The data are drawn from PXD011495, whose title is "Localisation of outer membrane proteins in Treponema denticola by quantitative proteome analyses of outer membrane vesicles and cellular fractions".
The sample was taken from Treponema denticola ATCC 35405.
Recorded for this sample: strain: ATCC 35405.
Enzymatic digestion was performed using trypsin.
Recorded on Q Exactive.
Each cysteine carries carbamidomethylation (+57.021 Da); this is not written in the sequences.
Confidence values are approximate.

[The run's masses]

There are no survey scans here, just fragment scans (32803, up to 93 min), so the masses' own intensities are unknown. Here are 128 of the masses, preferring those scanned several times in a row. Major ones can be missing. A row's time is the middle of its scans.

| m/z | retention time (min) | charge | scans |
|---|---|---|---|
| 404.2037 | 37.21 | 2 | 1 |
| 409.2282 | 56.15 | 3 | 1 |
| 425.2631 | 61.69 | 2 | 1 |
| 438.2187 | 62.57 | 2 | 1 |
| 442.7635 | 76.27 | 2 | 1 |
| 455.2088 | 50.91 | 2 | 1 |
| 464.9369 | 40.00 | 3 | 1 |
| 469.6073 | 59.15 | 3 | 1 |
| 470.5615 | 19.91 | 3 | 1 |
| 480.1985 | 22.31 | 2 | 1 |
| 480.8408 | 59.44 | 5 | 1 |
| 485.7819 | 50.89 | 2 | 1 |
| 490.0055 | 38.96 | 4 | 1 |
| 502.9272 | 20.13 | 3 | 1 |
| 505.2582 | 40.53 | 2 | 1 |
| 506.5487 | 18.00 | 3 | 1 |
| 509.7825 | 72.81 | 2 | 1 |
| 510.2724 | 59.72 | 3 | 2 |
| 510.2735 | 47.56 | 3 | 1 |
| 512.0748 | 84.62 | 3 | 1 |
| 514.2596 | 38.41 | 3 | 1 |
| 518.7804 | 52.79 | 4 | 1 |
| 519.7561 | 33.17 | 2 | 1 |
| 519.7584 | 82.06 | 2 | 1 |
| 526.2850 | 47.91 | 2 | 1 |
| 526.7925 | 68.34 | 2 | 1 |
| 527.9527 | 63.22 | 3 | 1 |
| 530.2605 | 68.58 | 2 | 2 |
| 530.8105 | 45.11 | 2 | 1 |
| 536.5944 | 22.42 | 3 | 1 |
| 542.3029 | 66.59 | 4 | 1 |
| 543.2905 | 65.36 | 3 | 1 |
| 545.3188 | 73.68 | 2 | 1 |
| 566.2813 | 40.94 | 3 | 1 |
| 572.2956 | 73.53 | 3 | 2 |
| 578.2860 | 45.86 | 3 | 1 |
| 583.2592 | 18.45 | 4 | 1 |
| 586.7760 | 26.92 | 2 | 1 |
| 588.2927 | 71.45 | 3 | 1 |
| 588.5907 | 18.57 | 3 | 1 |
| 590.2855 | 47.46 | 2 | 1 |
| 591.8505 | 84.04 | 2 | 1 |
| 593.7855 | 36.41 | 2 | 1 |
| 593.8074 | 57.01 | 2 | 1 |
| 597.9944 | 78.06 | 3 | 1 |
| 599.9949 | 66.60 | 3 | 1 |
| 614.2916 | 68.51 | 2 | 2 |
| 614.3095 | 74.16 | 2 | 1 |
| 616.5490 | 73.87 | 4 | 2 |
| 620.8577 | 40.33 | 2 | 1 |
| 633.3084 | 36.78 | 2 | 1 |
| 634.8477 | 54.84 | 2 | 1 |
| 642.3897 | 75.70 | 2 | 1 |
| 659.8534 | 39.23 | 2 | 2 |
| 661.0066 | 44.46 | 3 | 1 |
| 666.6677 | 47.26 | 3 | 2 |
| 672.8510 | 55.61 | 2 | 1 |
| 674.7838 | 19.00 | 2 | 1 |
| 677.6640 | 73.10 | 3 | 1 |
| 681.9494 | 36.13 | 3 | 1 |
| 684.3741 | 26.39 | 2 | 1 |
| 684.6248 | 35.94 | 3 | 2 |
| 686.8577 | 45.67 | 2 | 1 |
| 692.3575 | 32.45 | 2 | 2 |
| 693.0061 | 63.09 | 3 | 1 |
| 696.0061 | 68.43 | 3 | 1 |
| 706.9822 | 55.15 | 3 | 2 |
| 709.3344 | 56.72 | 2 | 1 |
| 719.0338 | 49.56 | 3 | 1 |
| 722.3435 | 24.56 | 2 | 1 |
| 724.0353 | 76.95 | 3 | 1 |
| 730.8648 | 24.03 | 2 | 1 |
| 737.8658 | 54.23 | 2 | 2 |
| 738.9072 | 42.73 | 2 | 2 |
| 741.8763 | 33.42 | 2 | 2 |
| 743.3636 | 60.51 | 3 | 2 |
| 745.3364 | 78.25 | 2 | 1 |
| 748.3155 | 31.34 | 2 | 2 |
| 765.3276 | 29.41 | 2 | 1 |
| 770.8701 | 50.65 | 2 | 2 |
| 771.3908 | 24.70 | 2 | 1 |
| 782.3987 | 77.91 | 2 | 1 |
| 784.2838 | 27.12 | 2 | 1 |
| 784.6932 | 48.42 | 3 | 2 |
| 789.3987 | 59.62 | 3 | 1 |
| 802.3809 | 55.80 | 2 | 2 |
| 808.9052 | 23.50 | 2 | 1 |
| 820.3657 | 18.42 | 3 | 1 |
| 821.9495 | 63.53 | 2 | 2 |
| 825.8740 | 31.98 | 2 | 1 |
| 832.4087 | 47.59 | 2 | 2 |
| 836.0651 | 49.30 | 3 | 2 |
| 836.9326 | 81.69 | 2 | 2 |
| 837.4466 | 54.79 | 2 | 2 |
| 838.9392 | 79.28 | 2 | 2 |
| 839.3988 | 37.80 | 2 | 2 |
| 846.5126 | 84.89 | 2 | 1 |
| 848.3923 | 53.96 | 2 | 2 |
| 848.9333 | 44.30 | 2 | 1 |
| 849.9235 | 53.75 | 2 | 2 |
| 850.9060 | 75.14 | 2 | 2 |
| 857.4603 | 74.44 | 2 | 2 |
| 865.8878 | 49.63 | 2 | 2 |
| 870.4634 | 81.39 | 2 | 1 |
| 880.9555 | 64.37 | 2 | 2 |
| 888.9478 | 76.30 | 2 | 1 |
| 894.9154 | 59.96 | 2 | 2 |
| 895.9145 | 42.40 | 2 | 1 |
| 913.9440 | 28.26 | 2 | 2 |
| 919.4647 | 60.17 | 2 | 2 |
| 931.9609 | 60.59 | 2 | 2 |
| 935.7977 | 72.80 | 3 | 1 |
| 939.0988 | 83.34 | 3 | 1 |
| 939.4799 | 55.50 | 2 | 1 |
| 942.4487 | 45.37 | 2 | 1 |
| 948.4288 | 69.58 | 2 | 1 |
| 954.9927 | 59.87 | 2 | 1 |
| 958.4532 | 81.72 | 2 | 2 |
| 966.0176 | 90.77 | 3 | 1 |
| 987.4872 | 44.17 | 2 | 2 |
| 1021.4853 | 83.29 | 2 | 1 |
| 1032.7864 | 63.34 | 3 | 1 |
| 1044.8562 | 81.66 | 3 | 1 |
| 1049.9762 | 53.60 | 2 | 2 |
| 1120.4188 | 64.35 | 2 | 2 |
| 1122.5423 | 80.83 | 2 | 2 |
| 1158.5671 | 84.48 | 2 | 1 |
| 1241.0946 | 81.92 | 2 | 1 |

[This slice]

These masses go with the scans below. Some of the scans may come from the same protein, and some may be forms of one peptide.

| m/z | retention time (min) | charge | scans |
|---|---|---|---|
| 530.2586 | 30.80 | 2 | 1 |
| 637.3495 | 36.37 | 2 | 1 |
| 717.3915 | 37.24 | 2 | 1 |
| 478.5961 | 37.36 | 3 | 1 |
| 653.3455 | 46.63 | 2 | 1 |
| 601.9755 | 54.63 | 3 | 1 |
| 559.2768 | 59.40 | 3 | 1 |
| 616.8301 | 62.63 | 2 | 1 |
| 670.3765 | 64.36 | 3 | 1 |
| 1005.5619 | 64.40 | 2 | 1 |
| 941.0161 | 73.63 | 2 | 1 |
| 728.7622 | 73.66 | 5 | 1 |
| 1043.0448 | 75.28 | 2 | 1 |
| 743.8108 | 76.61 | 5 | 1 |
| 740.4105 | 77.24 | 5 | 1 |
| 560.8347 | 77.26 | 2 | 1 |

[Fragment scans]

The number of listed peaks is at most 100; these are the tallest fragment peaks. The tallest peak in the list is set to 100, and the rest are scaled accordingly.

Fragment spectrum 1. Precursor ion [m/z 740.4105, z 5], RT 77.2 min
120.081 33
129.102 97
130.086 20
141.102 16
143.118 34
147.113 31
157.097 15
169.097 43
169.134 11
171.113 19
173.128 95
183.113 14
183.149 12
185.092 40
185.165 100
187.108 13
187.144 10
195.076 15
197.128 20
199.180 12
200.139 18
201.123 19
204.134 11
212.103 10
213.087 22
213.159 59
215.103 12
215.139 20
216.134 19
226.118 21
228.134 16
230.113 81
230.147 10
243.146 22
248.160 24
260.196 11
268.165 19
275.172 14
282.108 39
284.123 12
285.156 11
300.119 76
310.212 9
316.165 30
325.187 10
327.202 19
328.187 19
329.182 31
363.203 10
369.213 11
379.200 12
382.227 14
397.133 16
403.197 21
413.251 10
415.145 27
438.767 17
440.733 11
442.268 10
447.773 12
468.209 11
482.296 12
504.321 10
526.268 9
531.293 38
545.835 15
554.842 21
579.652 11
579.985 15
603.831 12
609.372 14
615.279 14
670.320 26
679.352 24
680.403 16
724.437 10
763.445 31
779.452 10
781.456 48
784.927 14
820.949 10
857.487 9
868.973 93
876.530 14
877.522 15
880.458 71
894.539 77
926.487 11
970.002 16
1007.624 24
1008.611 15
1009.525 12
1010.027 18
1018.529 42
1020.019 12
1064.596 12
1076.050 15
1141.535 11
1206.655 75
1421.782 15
Peptide matches:
1. GINKPVATLITQVLVDPSDPAFSKPTKPIGSFMTK - 0.99
Fragment matches: 147.113 y1 | 248.160 y2 | 379.200 y3 | 526.268 y4 | 670.320 y6 | 880.458 y8 | 440.733 y8^2 | 1206.655 y11 | 603.831 y11^2 | 1421.782 y13 | 784.927 y14^2 | 868.973 y16^2 | 579.652 y16^3 | 926.487 y17^2 | 970.002 y18^2 | 1018.529 y19^2 | 679.352 y19^3 | 1076.050 y20^2 | 171.113 b2 | 285.156 b3 | 413.251 b4 | 609.372 b6 | 680.403 b7 | 781.456 b8 | 894.539 b9 | 447.773 b9^2 | 1007.624 b10 | 504.321 b10^2 | 554.842 b11^2 | 129.102 y1-18 | 130.086 y1-17 | 230.147 y2-18 | 1009.525 y19-18^2 | 763.445 b8-18 | 382.227 b8-18^2 | 876.530 b9-18 | 877.522 b9-17 | 438.767 b9-18^2 | 545.835 b11-18^2 | 143.118 a2 | 141.102 int. PA-28 | 157.097 int. PS-28 | 169.097 int. PA | 169.134 int. PV-28 | 185.092 int. PS | 185.165 int. VL-28 | 187.108 int. VD-28 | 187.144 int. TL-28 | 197.128 int. PV | 200.139 int. IN-28 | 212.103 int. TQ-18 | 213.087 int. DP | 213.159 int. VL | 215.103 int. VD | 215.139 int. TL | 216.134 int. SK | 228.134 int. IN | 230.113 int. TQ | 243.146 int. NK | 268.165 int. PVA | 282.108 int. DPS-18 | 284.123 int. DPA | 300.119 int. DPS | 316.165 int. PAF | 327.202 int. KPT | 328.187 int. LVD | 329.182 int. TQV | 363.203 int. FSK | 369.213 int. PVAT | 403.197 int. PAFS | 415.145 int. DPSD | 442.268 int. ITQV | 468.209 int. PSDPA | 482.296 int. PVATL | 531.293 int. PAFSK | 615.279 int. PSDPAF | 120.081 immonium F | 579.985 y16^3 iso1 | 1010.027 y19-18^2 iso1

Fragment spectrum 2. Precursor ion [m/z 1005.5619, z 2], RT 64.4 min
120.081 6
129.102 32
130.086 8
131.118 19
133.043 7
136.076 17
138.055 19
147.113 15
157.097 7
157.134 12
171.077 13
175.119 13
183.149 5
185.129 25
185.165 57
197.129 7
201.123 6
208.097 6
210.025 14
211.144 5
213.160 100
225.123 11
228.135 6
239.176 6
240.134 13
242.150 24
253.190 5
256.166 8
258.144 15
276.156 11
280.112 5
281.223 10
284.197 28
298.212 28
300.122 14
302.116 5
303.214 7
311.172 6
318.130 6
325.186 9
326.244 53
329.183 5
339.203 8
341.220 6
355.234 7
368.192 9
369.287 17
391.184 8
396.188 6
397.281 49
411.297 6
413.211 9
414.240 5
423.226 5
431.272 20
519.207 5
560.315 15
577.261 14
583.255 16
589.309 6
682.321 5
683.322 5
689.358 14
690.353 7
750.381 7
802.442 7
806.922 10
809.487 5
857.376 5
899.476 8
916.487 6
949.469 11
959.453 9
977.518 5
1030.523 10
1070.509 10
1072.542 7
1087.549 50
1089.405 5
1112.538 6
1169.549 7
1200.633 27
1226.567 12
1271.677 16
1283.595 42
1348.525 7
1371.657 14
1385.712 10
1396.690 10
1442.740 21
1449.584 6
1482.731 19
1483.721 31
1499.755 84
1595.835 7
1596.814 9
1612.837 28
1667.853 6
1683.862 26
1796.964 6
Peptide matches:
1. IVIALGGNALGNNLEEQRK with an M+1 precursor - 0.99
Fragment matches: 147.113 y1 | 303.214 y2 | 431.272 y3 | 560.315 y4 | 689.358 y5 | 802.442 y6 | 916.487 y7 | 1030.523 y8 | 1087.549 y9 | 1200.633 y10 | 1271.677 y11 | 1385.712 y12 | 1442.740 y13 | 1499.755 y14 | 750.381 y14^2 | 1612.837 y15 | 806.922 y15^2 | 1683.862 y16 | 1796.964 y17 | 213.160 b2 | 326.244 b3 | 397.281 b4 | 809.487 b9 | 129.102 y1-18 | 130.086 y1-17 | 1482.731 y14-17 | 185.165 a2 | 369.287 a4 | 157.134 int. IA-28 | 185.129 int. IA | 228.135 int. NL | 242.150 int. ALG | 284.197 int. VIA | 298.212 int. IAL | 355.234 int. IALG

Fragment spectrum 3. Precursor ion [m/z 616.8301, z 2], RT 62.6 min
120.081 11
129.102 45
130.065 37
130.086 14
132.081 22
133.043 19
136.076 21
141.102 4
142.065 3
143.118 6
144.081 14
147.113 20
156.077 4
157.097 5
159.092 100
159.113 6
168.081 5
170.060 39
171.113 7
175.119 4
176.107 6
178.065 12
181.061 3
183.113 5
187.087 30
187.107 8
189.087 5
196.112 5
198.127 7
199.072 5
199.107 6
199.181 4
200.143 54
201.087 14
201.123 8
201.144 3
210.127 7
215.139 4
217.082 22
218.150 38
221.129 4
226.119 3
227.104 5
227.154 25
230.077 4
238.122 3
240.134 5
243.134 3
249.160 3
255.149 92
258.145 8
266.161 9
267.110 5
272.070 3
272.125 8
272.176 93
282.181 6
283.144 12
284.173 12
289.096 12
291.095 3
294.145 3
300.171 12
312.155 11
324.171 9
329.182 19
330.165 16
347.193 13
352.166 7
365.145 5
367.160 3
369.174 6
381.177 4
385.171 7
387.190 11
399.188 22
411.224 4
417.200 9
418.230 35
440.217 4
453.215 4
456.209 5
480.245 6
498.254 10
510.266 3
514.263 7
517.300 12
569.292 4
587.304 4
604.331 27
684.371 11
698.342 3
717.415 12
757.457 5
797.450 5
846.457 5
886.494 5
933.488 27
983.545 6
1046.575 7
Peptide matches:
1. WLSEISVAEAK - 0.99
Fragment matches: 147.113 y1 | 218.150 y2 | 347.193 y3 | 418.230 y4 | 517.300 y5 | 604.331 y6 | 717.415 y7 | 846.457 y8 | 933.488 y9 | 1046.575 y10 | 300.171 b2 | 129.102 y1-18 | 130.086 y1-17 | 201.123 y2-17 | 329.182 y3-18 | 330.165 y3-17 | 587.304 y6-17 | 272.176 a2 | 240.134 int. SVA-18 | 258.145 int. SVA | 272.125 int. AEA | 387.190 int. SVAE | 417.200 int. SEIS | 159.092 immonium W

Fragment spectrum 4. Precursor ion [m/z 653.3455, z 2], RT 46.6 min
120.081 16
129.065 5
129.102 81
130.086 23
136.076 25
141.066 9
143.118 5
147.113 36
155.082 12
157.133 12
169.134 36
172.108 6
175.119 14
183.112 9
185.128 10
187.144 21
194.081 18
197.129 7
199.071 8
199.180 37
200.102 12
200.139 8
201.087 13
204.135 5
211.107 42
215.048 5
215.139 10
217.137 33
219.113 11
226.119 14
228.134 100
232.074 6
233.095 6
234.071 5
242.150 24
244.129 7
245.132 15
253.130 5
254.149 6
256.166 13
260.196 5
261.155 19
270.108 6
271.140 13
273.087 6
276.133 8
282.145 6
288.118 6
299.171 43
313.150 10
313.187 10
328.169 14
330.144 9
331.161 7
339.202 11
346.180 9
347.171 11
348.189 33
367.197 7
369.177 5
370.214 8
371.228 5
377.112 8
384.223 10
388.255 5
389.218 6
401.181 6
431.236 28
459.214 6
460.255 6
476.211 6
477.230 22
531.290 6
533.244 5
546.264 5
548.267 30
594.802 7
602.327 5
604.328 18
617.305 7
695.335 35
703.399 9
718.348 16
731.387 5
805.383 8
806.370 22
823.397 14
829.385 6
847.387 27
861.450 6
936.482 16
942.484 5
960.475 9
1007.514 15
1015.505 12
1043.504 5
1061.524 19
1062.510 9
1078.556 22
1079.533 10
Peptide matches:
1. VQAAIQFAESNK - 0.99
Fragment matches: 147.113 y1 | 261.155 y2 | 348.189 y3 | 477.230 y4 | 548.267 y5 | 695.335 y6 | 823.397 y7 | 936.482 y8 | 1007.514 y9 | 1078.556 y10 | 228.134 b2 | 299.171 b3 | 129.102 y1-18 | 130.086 y1-17 | 244.129 y2-17 | 331.161 y3-17 | 805.383 y7-18 | 806.370 y7-17 | 1061.524 y10-17 | 594.802 y11-18^2 | 211.107 b2-17 | 282.145 b3-17 | 200.139 a2 | 256.166 int. AAI | 270.108 int. AES-18 | 271.140 int. QAA | 288.118 int. AES | 313.187 int. AIQ | 347.171 int. QFA | 384.223 int. QAAI | 389.218 int. IQF | 460.255 int. AIQF | 476.211 int. QFAE | 120.081 immonium F
Likely also present: IMTIETADAANR (2+, m/z 653.33): 175.119 y1 | 245.132 b2 | 346.180 b3 | 431.236 y4 | 546.264 y5 | 617.305 y6 | 718.348 y7 | 847.387 y8 | 960.475 y9

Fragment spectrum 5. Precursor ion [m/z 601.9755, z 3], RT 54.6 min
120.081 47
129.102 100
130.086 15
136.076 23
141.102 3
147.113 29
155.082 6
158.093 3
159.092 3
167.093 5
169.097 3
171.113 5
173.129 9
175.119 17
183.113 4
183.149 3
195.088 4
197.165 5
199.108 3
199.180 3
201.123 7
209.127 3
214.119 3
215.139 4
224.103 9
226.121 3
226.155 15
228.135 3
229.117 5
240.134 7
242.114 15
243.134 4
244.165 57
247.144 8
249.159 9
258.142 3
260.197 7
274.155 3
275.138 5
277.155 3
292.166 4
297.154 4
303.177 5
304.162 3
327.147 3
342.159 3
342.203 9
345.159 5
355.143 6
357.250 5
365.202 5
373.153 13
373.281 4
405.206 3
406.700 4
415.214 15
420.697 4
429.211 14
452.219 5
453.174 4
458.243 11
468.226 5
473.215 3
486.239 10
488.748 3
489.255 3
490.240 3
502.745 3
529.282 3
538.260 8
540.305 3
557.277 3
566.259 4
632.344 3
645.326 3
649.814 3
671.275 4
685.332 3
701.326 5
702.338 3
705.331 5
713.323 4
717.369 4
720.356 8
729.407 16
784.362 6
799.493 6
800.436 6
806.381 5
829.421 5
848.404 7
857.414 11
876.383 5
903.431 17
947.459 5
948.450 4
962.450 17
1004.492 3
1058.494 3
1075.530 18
Peptide matches:
1. KYIEEGHFAPGSMLPK - 0.99
Fragment matches: 147.113 y1 | 244.165 y2 | 357.250 y3 | 632.344 y6 | 365.202 y7^2 | 800.436 y8 | 292.166 b2 | 720.356 b6 | 857.414 b7 | 429.211 b7^2 | 1004.492 b8 | 502.745 b8^2 | 1075.530 b9 | 538.260 b9^2 | 129.102 y1-18 | 130.086 y1-17 | 226.155 y2-18 | 274.155 b2-18 | 275.138 b2-17 | 645.326 b5-18 | 420.697 b7-17^2 | 1058.494 b9-17 | 649.814 b12-18^2 | 829.421 a7 | 224.103 int. PGS-18 | 226.121 int. APG | 242.114 int. PGS | 342.159 int. GHF | 373.153 int. PGSM | 453.174 int. EEGH | 486.239 int. PGSML | 120.081 immonium F | 136.076 immonium Y

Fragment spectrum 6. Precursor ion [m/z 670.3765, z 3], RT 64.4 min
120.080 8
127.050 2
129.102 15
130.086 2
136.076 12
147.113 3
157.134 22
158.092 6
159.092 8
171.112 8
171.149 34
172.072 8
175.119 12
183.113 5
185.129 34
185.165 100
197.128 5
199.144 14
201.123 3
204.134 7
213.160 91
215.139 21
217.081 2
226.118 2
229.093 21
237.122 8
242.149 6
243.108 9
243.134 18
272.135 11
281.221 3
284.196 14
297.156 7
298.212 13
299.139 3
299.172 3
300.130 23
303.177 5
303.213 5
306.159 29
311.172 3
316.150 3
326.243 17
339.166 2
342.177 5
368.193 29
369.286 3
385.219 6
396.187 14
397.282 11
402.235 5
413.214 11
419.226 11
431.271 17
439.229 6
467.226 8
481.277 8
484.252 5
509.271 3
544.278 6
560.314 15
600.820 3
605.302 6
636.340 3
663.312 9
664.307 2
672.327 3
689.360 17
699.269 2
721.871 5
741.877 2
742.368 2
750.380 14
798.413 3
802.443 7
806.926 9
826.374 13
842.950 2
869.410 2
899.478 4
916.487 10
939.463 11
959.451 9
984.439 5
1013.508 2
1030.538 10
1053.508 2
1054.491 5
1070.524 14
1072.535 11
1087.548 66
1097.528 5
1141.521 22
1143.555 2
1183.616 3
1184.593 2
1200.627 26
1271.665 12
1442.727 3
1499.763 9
Peptide matches:
1. IVIALGGNALGNNLEEQRK - 0.99
Fragment matches: 147.113 y1 | 303.213 y2 | 431.271 y3 | 560.314 y4 | 689.360 y5 | 802.443 y6 | 916.487 y7 | 1030.538 y8 | 1087.548 y9 | 544.278 y9^2 | 1200.627 y10 | 600.820 y10^2 | 1271.665 y11 | 636.340 y11^2 | 1442.727 y13 | 721.871 y13^2 | 1499.763 y14 | 750.380 y14^2 | 806.926 y15^2 | 213.160 b2 | 326.243 b3 | 397.282 b4 | 129.102 y1-18 | 130.086 y1-17 | 672.327 y5-17 | 1013.508 y8-17 | 1070.524 y9-17 | 1183.616 y10-17 | 741.877 y14-17^2 | 798.413 y15-17^2 | 185.165 a2 | 369.286 a4 | 157.134 int. IA-28 | 171.112 int. LG | 172.072 int. GN | 185.129 int. IA | 215.139 int. LE-28 | 229.093 int. NN | 242.149 int. ALG | 243.108 int. GNA | 243.134 int. LE | 284.196 int. VIA | 298.212 int. IAL | 299.172 int. NAL | 300.130 int. GGNA | 342.177 int. NNL

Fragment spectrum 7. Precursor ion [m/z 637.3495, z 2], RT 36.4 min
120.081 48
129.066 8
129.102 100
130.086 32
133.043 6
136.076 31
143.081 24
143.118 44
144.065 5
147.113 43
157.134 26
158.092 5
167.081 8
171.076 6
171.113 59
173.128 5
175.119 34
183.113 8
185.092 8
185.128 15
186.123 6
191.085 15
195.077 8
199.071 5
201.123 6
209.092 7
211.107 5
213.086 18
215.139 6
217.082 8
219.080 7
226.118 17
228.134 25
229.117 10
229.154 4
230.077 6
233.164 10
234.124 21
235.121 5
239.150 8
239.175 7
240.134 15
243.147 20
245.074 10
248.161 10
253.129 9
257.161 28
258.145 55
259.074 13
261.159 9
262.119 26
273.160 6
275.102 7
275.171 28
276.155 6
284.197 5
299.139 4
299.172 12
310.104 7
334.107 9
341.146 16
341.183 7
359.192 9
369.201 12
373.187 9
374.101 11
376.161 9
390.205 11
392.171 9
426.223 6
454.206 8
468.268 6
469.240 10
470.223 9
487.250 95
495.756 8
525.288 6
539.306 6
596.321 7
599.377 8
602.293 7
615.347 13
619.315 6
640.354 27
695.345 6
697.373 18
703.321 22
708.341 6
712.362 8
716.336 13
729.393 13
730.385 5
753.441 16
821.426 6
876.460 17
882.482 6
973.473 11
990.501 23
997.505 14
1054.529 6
Peptide matches:
1. VAINFNKPDQK - 0.99
Fragment matches: 147.113 y1 | 275.171 y2 | 487.250 y4 | 615.347 y5 | 729.393 y6 | 876.460 y7 | 990.501 y8 | 495.756 y8^2 | 171.113 b2 | 284.197 b3 | 129.102 y1-18 | 130.086 y1-17 | 257.161 y2-18 | 258.145 y2-17 | 469.240 y4-18 | 470.223 y4-17 | 299.172 y5-18^2 | 712.362 y6-17 | 973.473 y8-17 | 143.118 a2 | 341.146 int. PDQ | 341.183 int. KPD | 376.161 int. NFN | 120.081 immonium F

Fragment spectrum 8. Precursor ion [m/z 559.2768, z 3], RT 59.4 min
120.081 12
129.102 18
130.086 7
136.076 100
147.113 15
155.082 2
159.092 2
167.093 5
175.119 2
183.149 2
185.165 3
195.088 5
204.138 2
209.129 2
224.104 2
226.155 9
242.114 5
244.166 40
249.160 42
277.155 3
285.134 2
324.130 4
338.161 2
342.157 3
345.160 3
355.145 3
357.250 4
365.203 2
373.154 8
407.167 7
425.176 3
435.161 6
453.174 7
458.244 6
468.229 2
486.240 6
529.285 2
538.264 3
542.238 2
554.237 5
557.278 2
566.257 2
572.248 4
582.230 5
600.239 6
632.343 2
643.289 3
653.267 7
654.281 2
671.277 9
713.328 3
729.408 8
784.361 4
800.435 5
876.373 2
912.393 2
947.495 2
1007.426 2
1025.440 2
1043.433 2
Compared with scan 5, the neutral mass is about 128.10 Da lighter. Shared peaks include scan 5's y1, y2, y3, y6, y7^2 and y8.
Peptide matches:
1. YIEEGHFAPGSMLPK - 0.99
Fragment matches: 147.113 y1 | 244.166 y2 | 357.250 y3 | 632.343 y6 | 365.203 y7^2 | 800.435 y8 | 947.495 y9 | 277.155 b2 | 129.102 y1-18 | 130.086 y1-17 | 226.155 y2-18 | 249.160 a2 | 155.082 int. PG | 167.093 int. GH-28 | 195.088 int. GH | 224.104 int. PGS-18 | 242.114 int. PGS | 285.134 int. HF | 324.130 int. EGH | 342.157 int. GHF | 373.154 int. PGSM | 453.174 int. EEGH | 486.240 int. PGSML | 120.081 immonium F | 136.076 immonium Y

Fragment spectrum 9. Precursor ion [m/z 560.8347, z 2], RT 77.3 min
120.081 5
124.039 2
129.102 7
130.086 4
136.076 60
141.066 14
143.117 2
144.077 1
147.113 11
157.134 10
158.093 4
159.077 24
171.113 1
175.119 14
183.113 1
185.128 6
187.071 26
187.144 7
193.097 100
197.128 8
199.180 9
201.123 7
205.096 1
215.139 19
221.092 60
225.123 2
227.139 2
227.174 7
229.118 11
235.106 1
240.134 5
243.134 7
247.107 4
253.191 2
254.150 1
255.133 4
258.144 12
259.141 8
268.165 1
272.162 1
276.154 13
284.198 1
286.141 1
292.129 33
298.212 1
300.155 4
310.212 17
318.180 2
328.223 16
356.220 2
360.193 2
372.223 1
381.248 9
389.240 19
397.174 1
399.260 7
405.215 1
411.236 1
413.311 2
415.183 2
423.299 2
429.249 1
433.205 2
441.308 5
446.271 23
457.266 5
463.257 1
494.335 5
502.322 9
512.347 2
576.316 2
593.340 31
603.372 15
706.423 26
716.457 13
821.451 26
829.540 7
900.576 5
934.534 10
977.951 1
Peptide matches:
1. GYALITLLEK - 0.99
Fragment matches: 147.113 y1 | 276.154 y2 | 389.240 y3 | 502.322 y4 | 603.372 y5 | 716.457 y6 | 829.540 y7 | 900.576 y8 | 221.092 b2 | 292.129 b3 | 405.215 b4 | 129.102 y1-18 | 130.086 y1-17 | 258.144 y2-18 | 193.097 a2 | 157.134 int. AL-28 | 185.128 int. AL | 187.144 int. IT-28 | 197.128 int. IT-18 | 199.180 int. LI-28 | 215.139 int. IT | 225.123 int. LE-18 | 227.174 int. LI | 235.106 int. YA | 243.134 int. LE | 298.212 int. ALI | 310.212 int. LIT-18 | 328.223 int. LIT | 356.220 int. LLE | 399.260 int. ALIT | 441.308 int. LITL | 457.266 int. TLLE | 136.076 immonium Y

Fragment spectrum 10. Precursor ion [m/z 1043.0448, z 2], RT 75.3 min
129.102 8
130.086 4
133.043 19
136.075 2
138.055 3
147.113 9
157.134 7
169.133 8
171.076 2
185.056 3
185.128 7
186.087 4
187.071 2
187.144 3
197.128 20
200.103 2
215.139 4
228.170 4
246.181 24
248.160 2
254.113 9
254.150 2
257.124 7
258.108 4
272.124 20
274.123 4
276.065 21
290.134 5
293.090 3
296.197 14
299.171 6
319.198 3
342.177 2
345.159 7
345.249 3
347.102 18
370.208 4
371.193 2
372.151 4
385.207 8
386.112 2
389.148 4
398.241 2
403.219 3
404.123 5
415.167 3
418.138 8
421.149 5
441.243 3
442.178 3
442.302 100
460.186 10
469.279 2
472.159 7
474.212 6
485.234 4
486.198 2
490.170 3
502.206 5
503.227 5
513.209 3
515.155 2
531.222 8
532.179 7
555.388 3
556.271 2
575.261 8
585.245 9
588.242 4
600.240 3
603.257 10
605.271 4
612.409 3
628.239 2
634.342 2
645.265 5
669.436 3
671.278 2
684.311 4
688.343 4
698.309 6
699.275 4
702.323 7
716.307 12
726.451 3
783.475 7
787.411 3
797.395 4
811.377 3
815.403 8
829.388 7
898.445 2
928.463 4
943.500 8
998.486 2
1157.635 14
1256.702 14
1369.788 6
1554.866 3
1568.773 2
Peptide matches:
1. ALCDAGQIVITCGGGGIPVVK - 0.99
Fragment matches: 147.113 y1 | 246.181 y2 | 345.249 y3 | 442.302 y4 | 555.388 y5 | 612.409 y6 | 726.451 y8 | 783.475 y9 | 943.500 y10 | 1157.635 y12 | 1256.702 y13 | 1369.788 y14 | 1554.866 y16 | 185.128 b2 | 345.159 b3 | 460.186 b4 | 531.222 b5 | 588.242 b6 | 716.307 b7 | 829.388 b8 | 928.463 b9 | 129.102 y1-18 | 130.086 y1-17 | 228.170 y2-18 | 442.178 b4-18 | 513.209 b5-18 | 699.275 b7-17 | 811.377 b8-18 | 157.134 a2 | 503.227 a5 | 169.133 int. PV-28 | 186.087 int. GQ | 187.071 int. DA | 187.144 int. IT-28 | 197.128 int. PV | 215.139 int. IT | 257.124 int. AGQ | 274.123 int. LC | 276.065 int. CD | 296.197 int. PVV | 299.171 int. GQI | 347.102 int. CDA | 370.208 int. AGQI | 372.151 int. DAGQ | 389.148 int. LCD | 398.241 int. GQIV | 404.123 int. CDAG | 133.043 immonium C(cam)

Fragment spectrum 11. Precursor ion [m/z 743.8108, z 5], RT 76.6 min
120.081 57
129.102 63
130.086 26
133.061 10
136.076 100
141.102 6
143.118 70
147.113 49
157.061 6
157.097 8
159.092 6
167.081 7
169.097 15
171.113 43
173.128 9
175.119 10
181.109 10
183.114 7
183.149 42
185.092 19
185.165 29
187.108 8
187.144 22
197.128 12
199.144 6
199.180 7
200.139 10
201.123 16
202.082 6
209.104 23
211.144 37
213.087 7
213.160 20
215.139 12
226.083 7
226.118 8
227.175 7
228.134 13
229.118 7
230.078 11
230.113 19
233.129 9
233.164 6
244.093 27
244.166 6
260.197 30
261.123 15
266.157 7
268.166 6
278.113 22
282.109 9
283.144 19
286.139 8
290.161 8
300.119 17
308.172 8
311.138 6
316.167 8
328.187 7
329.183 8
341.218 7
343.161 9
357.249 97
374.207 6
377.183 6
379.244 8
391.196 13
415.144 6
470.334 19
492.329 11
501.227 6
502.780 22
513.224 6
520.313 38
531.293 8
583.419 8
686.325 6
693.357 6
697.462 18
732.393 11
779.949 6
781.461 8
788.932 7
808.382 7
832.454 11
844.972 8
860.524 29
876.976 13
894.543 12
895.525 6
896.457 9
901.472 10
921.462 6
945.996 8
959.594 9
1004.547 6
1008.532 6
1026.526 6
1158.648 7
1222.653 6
Peptide matches:
1. GINKPVATLITQVLVDPSDPAFSKPTKPIGSFM[+15.9949]TK with an M+1 precursor - 0.55
Fragment matches: 147.113 y1 | 686.325 y6 | 896.457 y8 | 1222.653 y11 | 876.976 y16^2 | 1026.526 y19^2 | 171.113 b2 | 781.461 b8 | 894.543 b9 | 129.102 y1-18 | 130.086 y1-17 | 377.183 y3-18 | 391.196 y7-18^2 | 832.454 y8-64 | 1158.648 y11-64 | 844.972 y16-64^2 | 143.118 a2 | 268.166 int. PVA | 282.109 int. DPS-18 | 300.119 int. DPS | 316.167 int. PAF | 328.187 int. LVD | 329.183 int. TQV | 341.218 int. QVL | 415.144 int. DPSD | 531.293 int. PAFSK | 120.081 immonium F

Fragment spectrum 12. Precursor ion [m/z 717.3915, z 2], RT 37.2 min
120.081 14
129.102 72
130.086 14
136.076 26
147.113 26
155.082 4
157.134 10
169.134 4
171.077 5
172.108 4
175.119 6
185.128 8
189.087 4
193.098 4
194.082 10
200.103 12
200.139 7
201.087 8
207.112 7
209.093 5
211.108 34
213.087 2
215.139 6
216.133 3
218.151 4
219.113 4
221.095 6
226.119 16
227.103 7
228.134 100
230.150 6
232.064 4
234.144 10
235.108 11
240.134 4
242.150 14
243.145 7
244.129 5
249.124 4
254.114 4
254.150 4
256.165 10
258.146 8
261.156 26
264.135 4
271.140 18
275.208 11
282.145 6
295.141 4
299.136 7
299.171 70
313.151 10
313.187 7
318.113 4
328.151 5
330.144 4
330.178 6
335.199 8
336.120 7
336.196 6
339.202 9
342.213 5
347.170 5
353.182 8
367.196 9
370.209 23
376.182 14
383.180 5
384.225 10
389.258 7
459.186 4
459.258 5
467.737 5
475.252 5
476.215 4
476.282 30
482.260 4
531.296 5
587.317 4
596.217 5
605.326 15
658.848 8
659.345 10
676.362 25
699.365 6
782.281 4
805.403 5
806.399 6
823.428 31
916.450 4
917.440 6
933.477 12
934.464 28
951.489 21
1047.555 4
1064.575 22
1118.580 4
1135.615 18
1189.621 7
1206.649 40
Compared with scan 4, the neutral mass is about 128.09 Da heavier. Shared peaks include scan 4's b2, b3 and y1. Moved by the same mass: scan 4's y3 to 476.282 (y4 here), y4 to 605.326 (y5 here), y5 to 676.362 (y6 here), y6 to 823.428 (y7 here), y7 to 951.489 (y8 here).
Peptide matches:
1. VQAAIQFAESNKK - 0.99
Fragment matches: 147.113 y1 | 275.208 y2 | 476.282 y4 | 605.326 y5 | 676.362 y6 | 823.428 y7 | 951.489 y8 | 1064.575 y9 | 1135.615 y10 | 1206.649 y11 | 228.134 b2 | 299.171 b3 | 370.209 b4 | 129.102 y1-18 | 130.086 y1-17 | 459.258 y4-17 | 587.317 y5-18 | 806.399 y7-17 | 933.477 y8-18 | 934.464 y8-17 | 467.737 y8-17^2 | 1047.555 y9-17 | 1118.580 y10-17 | 1189.621 y11-17 | 658.848 y12-18^2 | 211.108 b2-17 | 282.145 b3-17 | 353.182 b4-17 | 200.139 a2 | 342.213 a4 | 157.134 int. AI-28 | 172.108 int. QA-28 | 185.128 int. AI | 200.103 int. QA | 201.087 int. AE | 219.113 int. FA | 242.150 int. IQ | 243.145 int. NK | 256.165 int. AAI | 271.140 int. QAA | 313.187 int. AIQ | 330.178 int. SNK | 347.170 int. QFA | 384.225 int. QAAI | 476.215 int. QFAE | 120.081 immonium F | 659.345 y12-18^2 iso1

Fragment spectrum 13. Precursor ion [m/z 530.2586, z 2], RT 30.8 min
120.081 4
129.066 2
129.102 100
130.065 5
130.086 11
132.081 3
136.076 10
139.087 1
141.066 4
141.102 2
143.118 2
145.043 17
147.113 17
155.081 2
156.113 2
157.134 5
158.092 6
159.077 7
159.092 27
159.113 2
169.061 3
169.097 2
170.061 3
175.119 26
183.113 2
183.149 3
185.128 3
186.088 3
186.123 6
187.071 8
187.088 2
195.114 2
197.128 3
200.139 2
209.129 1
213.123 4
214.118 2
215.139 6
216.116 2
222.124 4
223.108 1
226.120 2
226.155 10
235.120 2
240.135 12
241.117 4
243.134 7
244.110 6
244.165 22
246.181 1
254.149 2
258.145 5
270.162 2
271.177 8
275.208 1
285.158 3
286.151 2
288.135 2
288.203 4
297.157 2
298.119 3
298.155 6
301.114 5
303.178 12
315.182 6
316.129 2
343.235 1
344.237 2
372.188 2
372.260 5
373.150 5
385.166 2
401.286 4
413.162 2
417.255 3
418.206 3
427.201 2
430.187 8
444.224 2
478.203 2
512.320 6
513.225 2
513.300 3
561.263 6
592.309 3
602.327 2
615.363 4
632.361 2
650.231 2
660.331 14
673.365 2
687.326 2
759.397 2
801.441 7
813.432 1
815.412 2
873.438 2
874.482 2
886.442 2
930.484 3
Peptide matches:
1. GENVVE[+14.0157]DAGR - 0.90
Fragment matches: 175.119 y1 | 303.178 y3 | 418.206 y4 | 561.263 y5 | 660.331 y6 | 759.397 y7 | 873.438 y8 | 187.071 b2 | 301.114 b3 | 158.092 y1-17 | 286.151 y3-17 | 169.061 b2-18 | 159.077 a2

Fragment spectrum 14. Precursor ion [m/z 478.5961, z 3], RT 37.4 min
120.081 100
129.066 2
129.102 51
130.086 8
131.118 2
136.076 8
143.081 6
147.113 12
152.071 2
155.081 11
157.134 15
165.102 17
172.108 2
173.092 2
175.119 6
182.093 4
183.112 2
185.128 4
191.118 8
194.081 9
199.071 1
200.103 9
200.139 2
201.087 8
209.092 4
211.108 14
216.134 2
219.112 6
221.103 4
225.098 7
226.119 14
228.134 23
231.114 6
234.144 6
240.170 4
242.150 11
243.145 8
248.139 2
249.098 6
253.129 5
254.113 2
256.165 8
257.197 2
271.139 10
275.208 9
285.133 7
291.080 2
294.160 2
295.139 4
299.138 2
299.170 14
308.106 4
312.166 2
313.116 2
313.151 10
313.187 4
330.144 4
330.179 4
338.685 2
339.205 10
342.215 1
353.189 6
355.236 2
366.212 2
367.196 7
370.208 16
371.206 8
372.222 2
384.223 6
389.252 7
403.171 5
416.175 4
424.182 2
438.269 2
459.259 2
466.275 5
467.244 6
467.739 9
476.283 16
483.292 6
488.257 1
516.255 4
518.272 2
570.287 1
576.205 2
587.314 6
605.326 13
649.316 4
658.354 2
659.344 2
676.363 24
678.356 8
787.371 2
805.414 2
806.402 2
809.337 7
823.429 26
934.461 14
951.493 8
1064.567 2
Same neutral mass as scan 12, at another charge and at about the same time. The peaks in common include scan 12's y1, y2, y4, y5, y6, y7, y8 and y9.
Peptide matches:
1. VQAAIQFAESNKK - 0.99
Fragment matches: 147.113 y1 | 275.208 y2 | 389.252 y3 | 476.283 y4 | 605.326 y5 | 676.363 y6 | 338.685 y6^2 | 823.429 y7 | 951.493 y8 | 1064.567 y9 | 228.134 b2 | 299.170 b3 | 370.208 b4 | 483.292 b5 | 129.102 y1-18 | 130.086 y1-17 | 257.197 y2-18 | 372.222 y3-17 | 459.259 y4-17 | 587.314 y5-18 | 294.160 y5-18^2 | 658.354 y6-18 | 659.344 y6-17 | 805.414 y7-18 | 806.402 y7-17 | 934.461 y8-17 | 467.244 y8-18^2 | 467.739 y8-17^2 | 211.108 b2-17 | 200.139 a2 | 342.215 a4 | 143.081 int. AA | 157.134 int. AI-28 | 172.108 int. QA-28 | 173.092 int. AE-28 | 185.128 int. AI | 191.118 int. FA-28 | 200.103 int. QA | 201.087 int. AE | 219.112 int. FA | 242.150 int. IQ | 243.145 int. NK | 256.165 int. AAI | 271.139 int. QAA | 312.166 int. SNK-18 | 313.187 int. AIQ | 330.179 int. SNK | 384.223 int. QAAI | 120.081 immonium F

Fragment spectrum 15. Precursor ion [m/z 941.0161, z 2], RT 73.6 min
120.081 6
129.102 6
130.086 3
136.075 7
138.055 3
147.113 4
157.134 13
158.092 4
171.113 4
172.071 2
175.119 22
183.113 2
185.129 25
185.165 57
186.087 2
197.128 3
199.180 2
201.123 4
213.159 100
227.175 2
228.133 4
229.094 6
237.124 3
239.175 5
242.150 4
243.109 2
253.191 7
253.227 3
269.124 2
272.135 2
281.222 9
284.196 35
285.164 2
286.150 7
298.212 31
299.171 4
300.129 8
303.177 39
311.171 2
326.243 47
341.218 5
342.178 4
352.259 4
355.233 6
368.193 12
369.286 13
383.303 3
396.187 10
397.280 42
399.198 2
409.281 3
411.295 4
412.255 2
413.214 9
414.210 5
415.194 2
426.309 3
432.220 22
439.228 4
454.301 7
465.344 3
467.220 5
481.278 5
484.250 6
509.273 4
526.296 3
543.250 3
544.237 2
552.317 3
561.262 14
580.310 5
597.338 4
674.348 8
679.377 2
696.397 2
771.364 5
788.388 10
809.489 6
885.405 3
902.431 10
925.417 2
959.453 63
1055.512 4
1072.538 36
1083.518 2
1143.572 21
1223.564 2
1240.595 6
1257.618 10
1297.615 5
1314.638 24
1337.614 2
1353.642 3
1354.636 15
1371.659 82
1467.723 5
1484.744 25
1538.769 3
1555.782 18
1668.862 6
Compared with scan 6, the neutral mass is about 128.09 Da lighter. Recurring here: that scan's b2, b3 and b4. Shifted by that mass: scan 6's y2 to 175.119 (y1 here), y3 to 303.177 (y2 here), y4 to 432.220 (y3 here), y5 to 561.262 (y4 here), y6 to 674.348 (y5 here).
Peptide matches:
1. IVIALGGNALGNNLEEQR - 0.99
Fragment matches: 175.119 y1 | 303.177 y2 | 432.220 y3 | 561.262 y4 | 674.348 y5 | 788.388 y6 | 902.431 y7 | 959.453 y8 | 1072.538 y9 | 1143.572 y10 | 1257.618 y11 | 1314.638 y12 | 1371.659 y13 | 1484.744 y14 | 1555.782 y15 | 1668.862 y16 | 213.159 b2 | 326.243 b3 | 397.280 b4 | 809.489 b9 | 158.092 y1-17 | 286.150 y2-17 | 414.210 y3-18 | 415.194 y3-17 | 543.250 y4-18 | 544.237 y4-17 | 771.364 y6-17 | 885.405 y7-17 | 1055.512 y9-17 | 1240.595 y11-17 | 1297.615 y12-17 | 1353.642 y13-18 | 1354.636 y13-17 | 1467.723 y14-17 | 185.165 a2 | 369.286 a4 | 157.134 int. IA-28 | 171.113 int. LG | 172.071 int. GN | 185.129 int. IA | 186.087 int. NA | 228.133 int. NL | 229.094 int. NN | 242.150 int. ALG | 243.109 int. GNA | 284.196 int. VIA | 298.212 int. IAL | 299.171 int. NAL | 300.129 int. GGNA | 342.178 int. NNL | 355.233 int. IALG | 399.198 int. LGNN

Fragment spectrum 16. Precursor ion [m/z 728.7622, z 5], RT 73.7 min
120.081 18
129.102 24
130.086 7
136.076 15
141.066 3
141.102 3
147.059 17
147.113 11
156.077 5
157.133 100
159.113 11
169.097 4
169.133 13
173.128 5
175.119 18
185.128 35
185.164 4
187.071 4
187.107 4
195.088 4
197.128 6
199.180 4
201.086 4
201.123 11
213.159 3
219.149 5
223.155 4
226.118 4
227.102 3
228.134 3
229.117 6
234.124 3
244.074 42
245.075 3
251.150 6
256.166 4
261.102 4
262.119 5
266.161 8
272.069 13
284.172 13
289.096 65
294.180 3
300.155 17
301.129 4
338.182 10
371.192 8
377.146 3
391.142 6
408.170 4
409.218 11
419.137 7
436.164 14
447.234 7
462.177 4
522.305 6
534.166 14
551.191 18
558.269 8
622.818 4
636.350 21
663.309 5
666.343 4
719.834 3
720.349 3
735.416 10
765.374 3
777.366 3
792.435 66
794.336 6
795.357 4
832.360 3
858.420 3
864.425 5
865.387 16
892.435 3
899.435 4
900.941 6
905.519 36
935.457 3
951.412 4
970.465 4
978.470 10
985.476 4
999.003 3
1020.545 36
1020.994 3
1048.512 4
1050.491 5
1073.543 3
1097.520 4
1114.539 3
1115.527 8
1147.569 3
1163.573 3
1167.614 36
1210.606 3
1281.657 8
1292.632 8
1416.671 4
Peptide matches:
1. AIADLAEEGHQVIVSHGN[+0.9840]GPQVGMIHLAMSEYHK - 0.65
2. AIADLAEEGHQVIVSHGNGPQVGMIHLAMSEYHK with an M+1 precursor - 0.25
The extra dalton could be deamidation or an isotope peak.
Fragment matches for the leading candidate: 147.113 y1 | 284.172 y2 | 447.234 y3 | 663.309 y5 | 865.387 y7 | 978.470 y8 | 1115.527 y9 | 558.269 y9^2 | 1416.671 y12 | 899.435 y16^2 | 1097.520 y20^2 | 185.128 b2 | 256.166 b3 | 371.192 b4 | 129.102 y1-18 | 130.086 y1-17 | 266.161 y2-18 | 1210.606 y10-18 | 666.343 b7-18 | 157.133 a2 | 300.155 int. IAD | 136.076 immonium Y

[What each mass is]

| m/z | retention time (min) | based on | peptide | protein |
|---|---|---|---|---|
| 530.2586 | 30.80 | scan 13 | GENVVE[+14.0157]DAGR | arcC |
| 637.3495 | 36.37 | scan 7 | VAINFNKPDQK | arcC |
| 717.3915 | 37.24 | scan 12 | VQAAIQFAESNKK | arcC |
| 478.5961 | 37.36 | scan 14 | VQAAIQFAESNKK | arcC |
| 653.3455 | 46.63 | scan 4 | VQAAIQFAESNK | arcC |
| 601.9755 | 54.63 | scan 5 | KYIEEGHFAPGSMLPK | arcC |
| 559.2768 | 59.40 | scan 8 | YIEEGHFAPGSMLPK | arcC |
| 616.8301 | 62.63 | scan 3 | WLSEISVAEAK | arcC |
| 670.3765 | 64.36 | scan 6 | IVIALGGNALGNNLEEQRK | arcC |
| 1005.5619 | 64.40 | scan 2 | IVIALGGNALGNNLEEQRK with an M+1 precursor | arcC |
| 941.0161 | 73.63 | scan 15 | IVIALGGNALGNNLEEQR | arcC |
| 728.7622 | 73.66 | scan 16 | AIADLAEEGHQVIVSHGN[+0.9840]GPQVGMIHLAMSEYHK (uncertain) | arcC |
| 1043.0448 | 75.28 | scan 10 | ALCDAGQIVITCGGGGIPVVK | arcC |
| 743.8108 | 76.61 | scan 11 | GINKPVATLITQVLVDPSDPAFSKPTKPIGSFM[+15.9949]TK with an M+1 precursor (uncertain) | arcC, if the peptide is right |
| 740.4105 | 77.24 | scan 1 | GINKPVATLITQVLVDPSDPAFSKPTKPIGSFMTK | arcC |
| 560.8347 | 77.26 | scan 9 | GYALITLLEK | arcC |

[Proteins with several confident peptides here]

- Scans 1, 2, 3, 4, 5, 6, 7, 8, 9, 10, 12, 13, 14, 15 and 16: 13 peptides of Carbamate kinase (arcC, Q73JT3). These scans cover residues 5-23, 31-64, 101-135, 145-154, 176-196 and 235-295 of its 309 residues. Scan 11 may belong here too.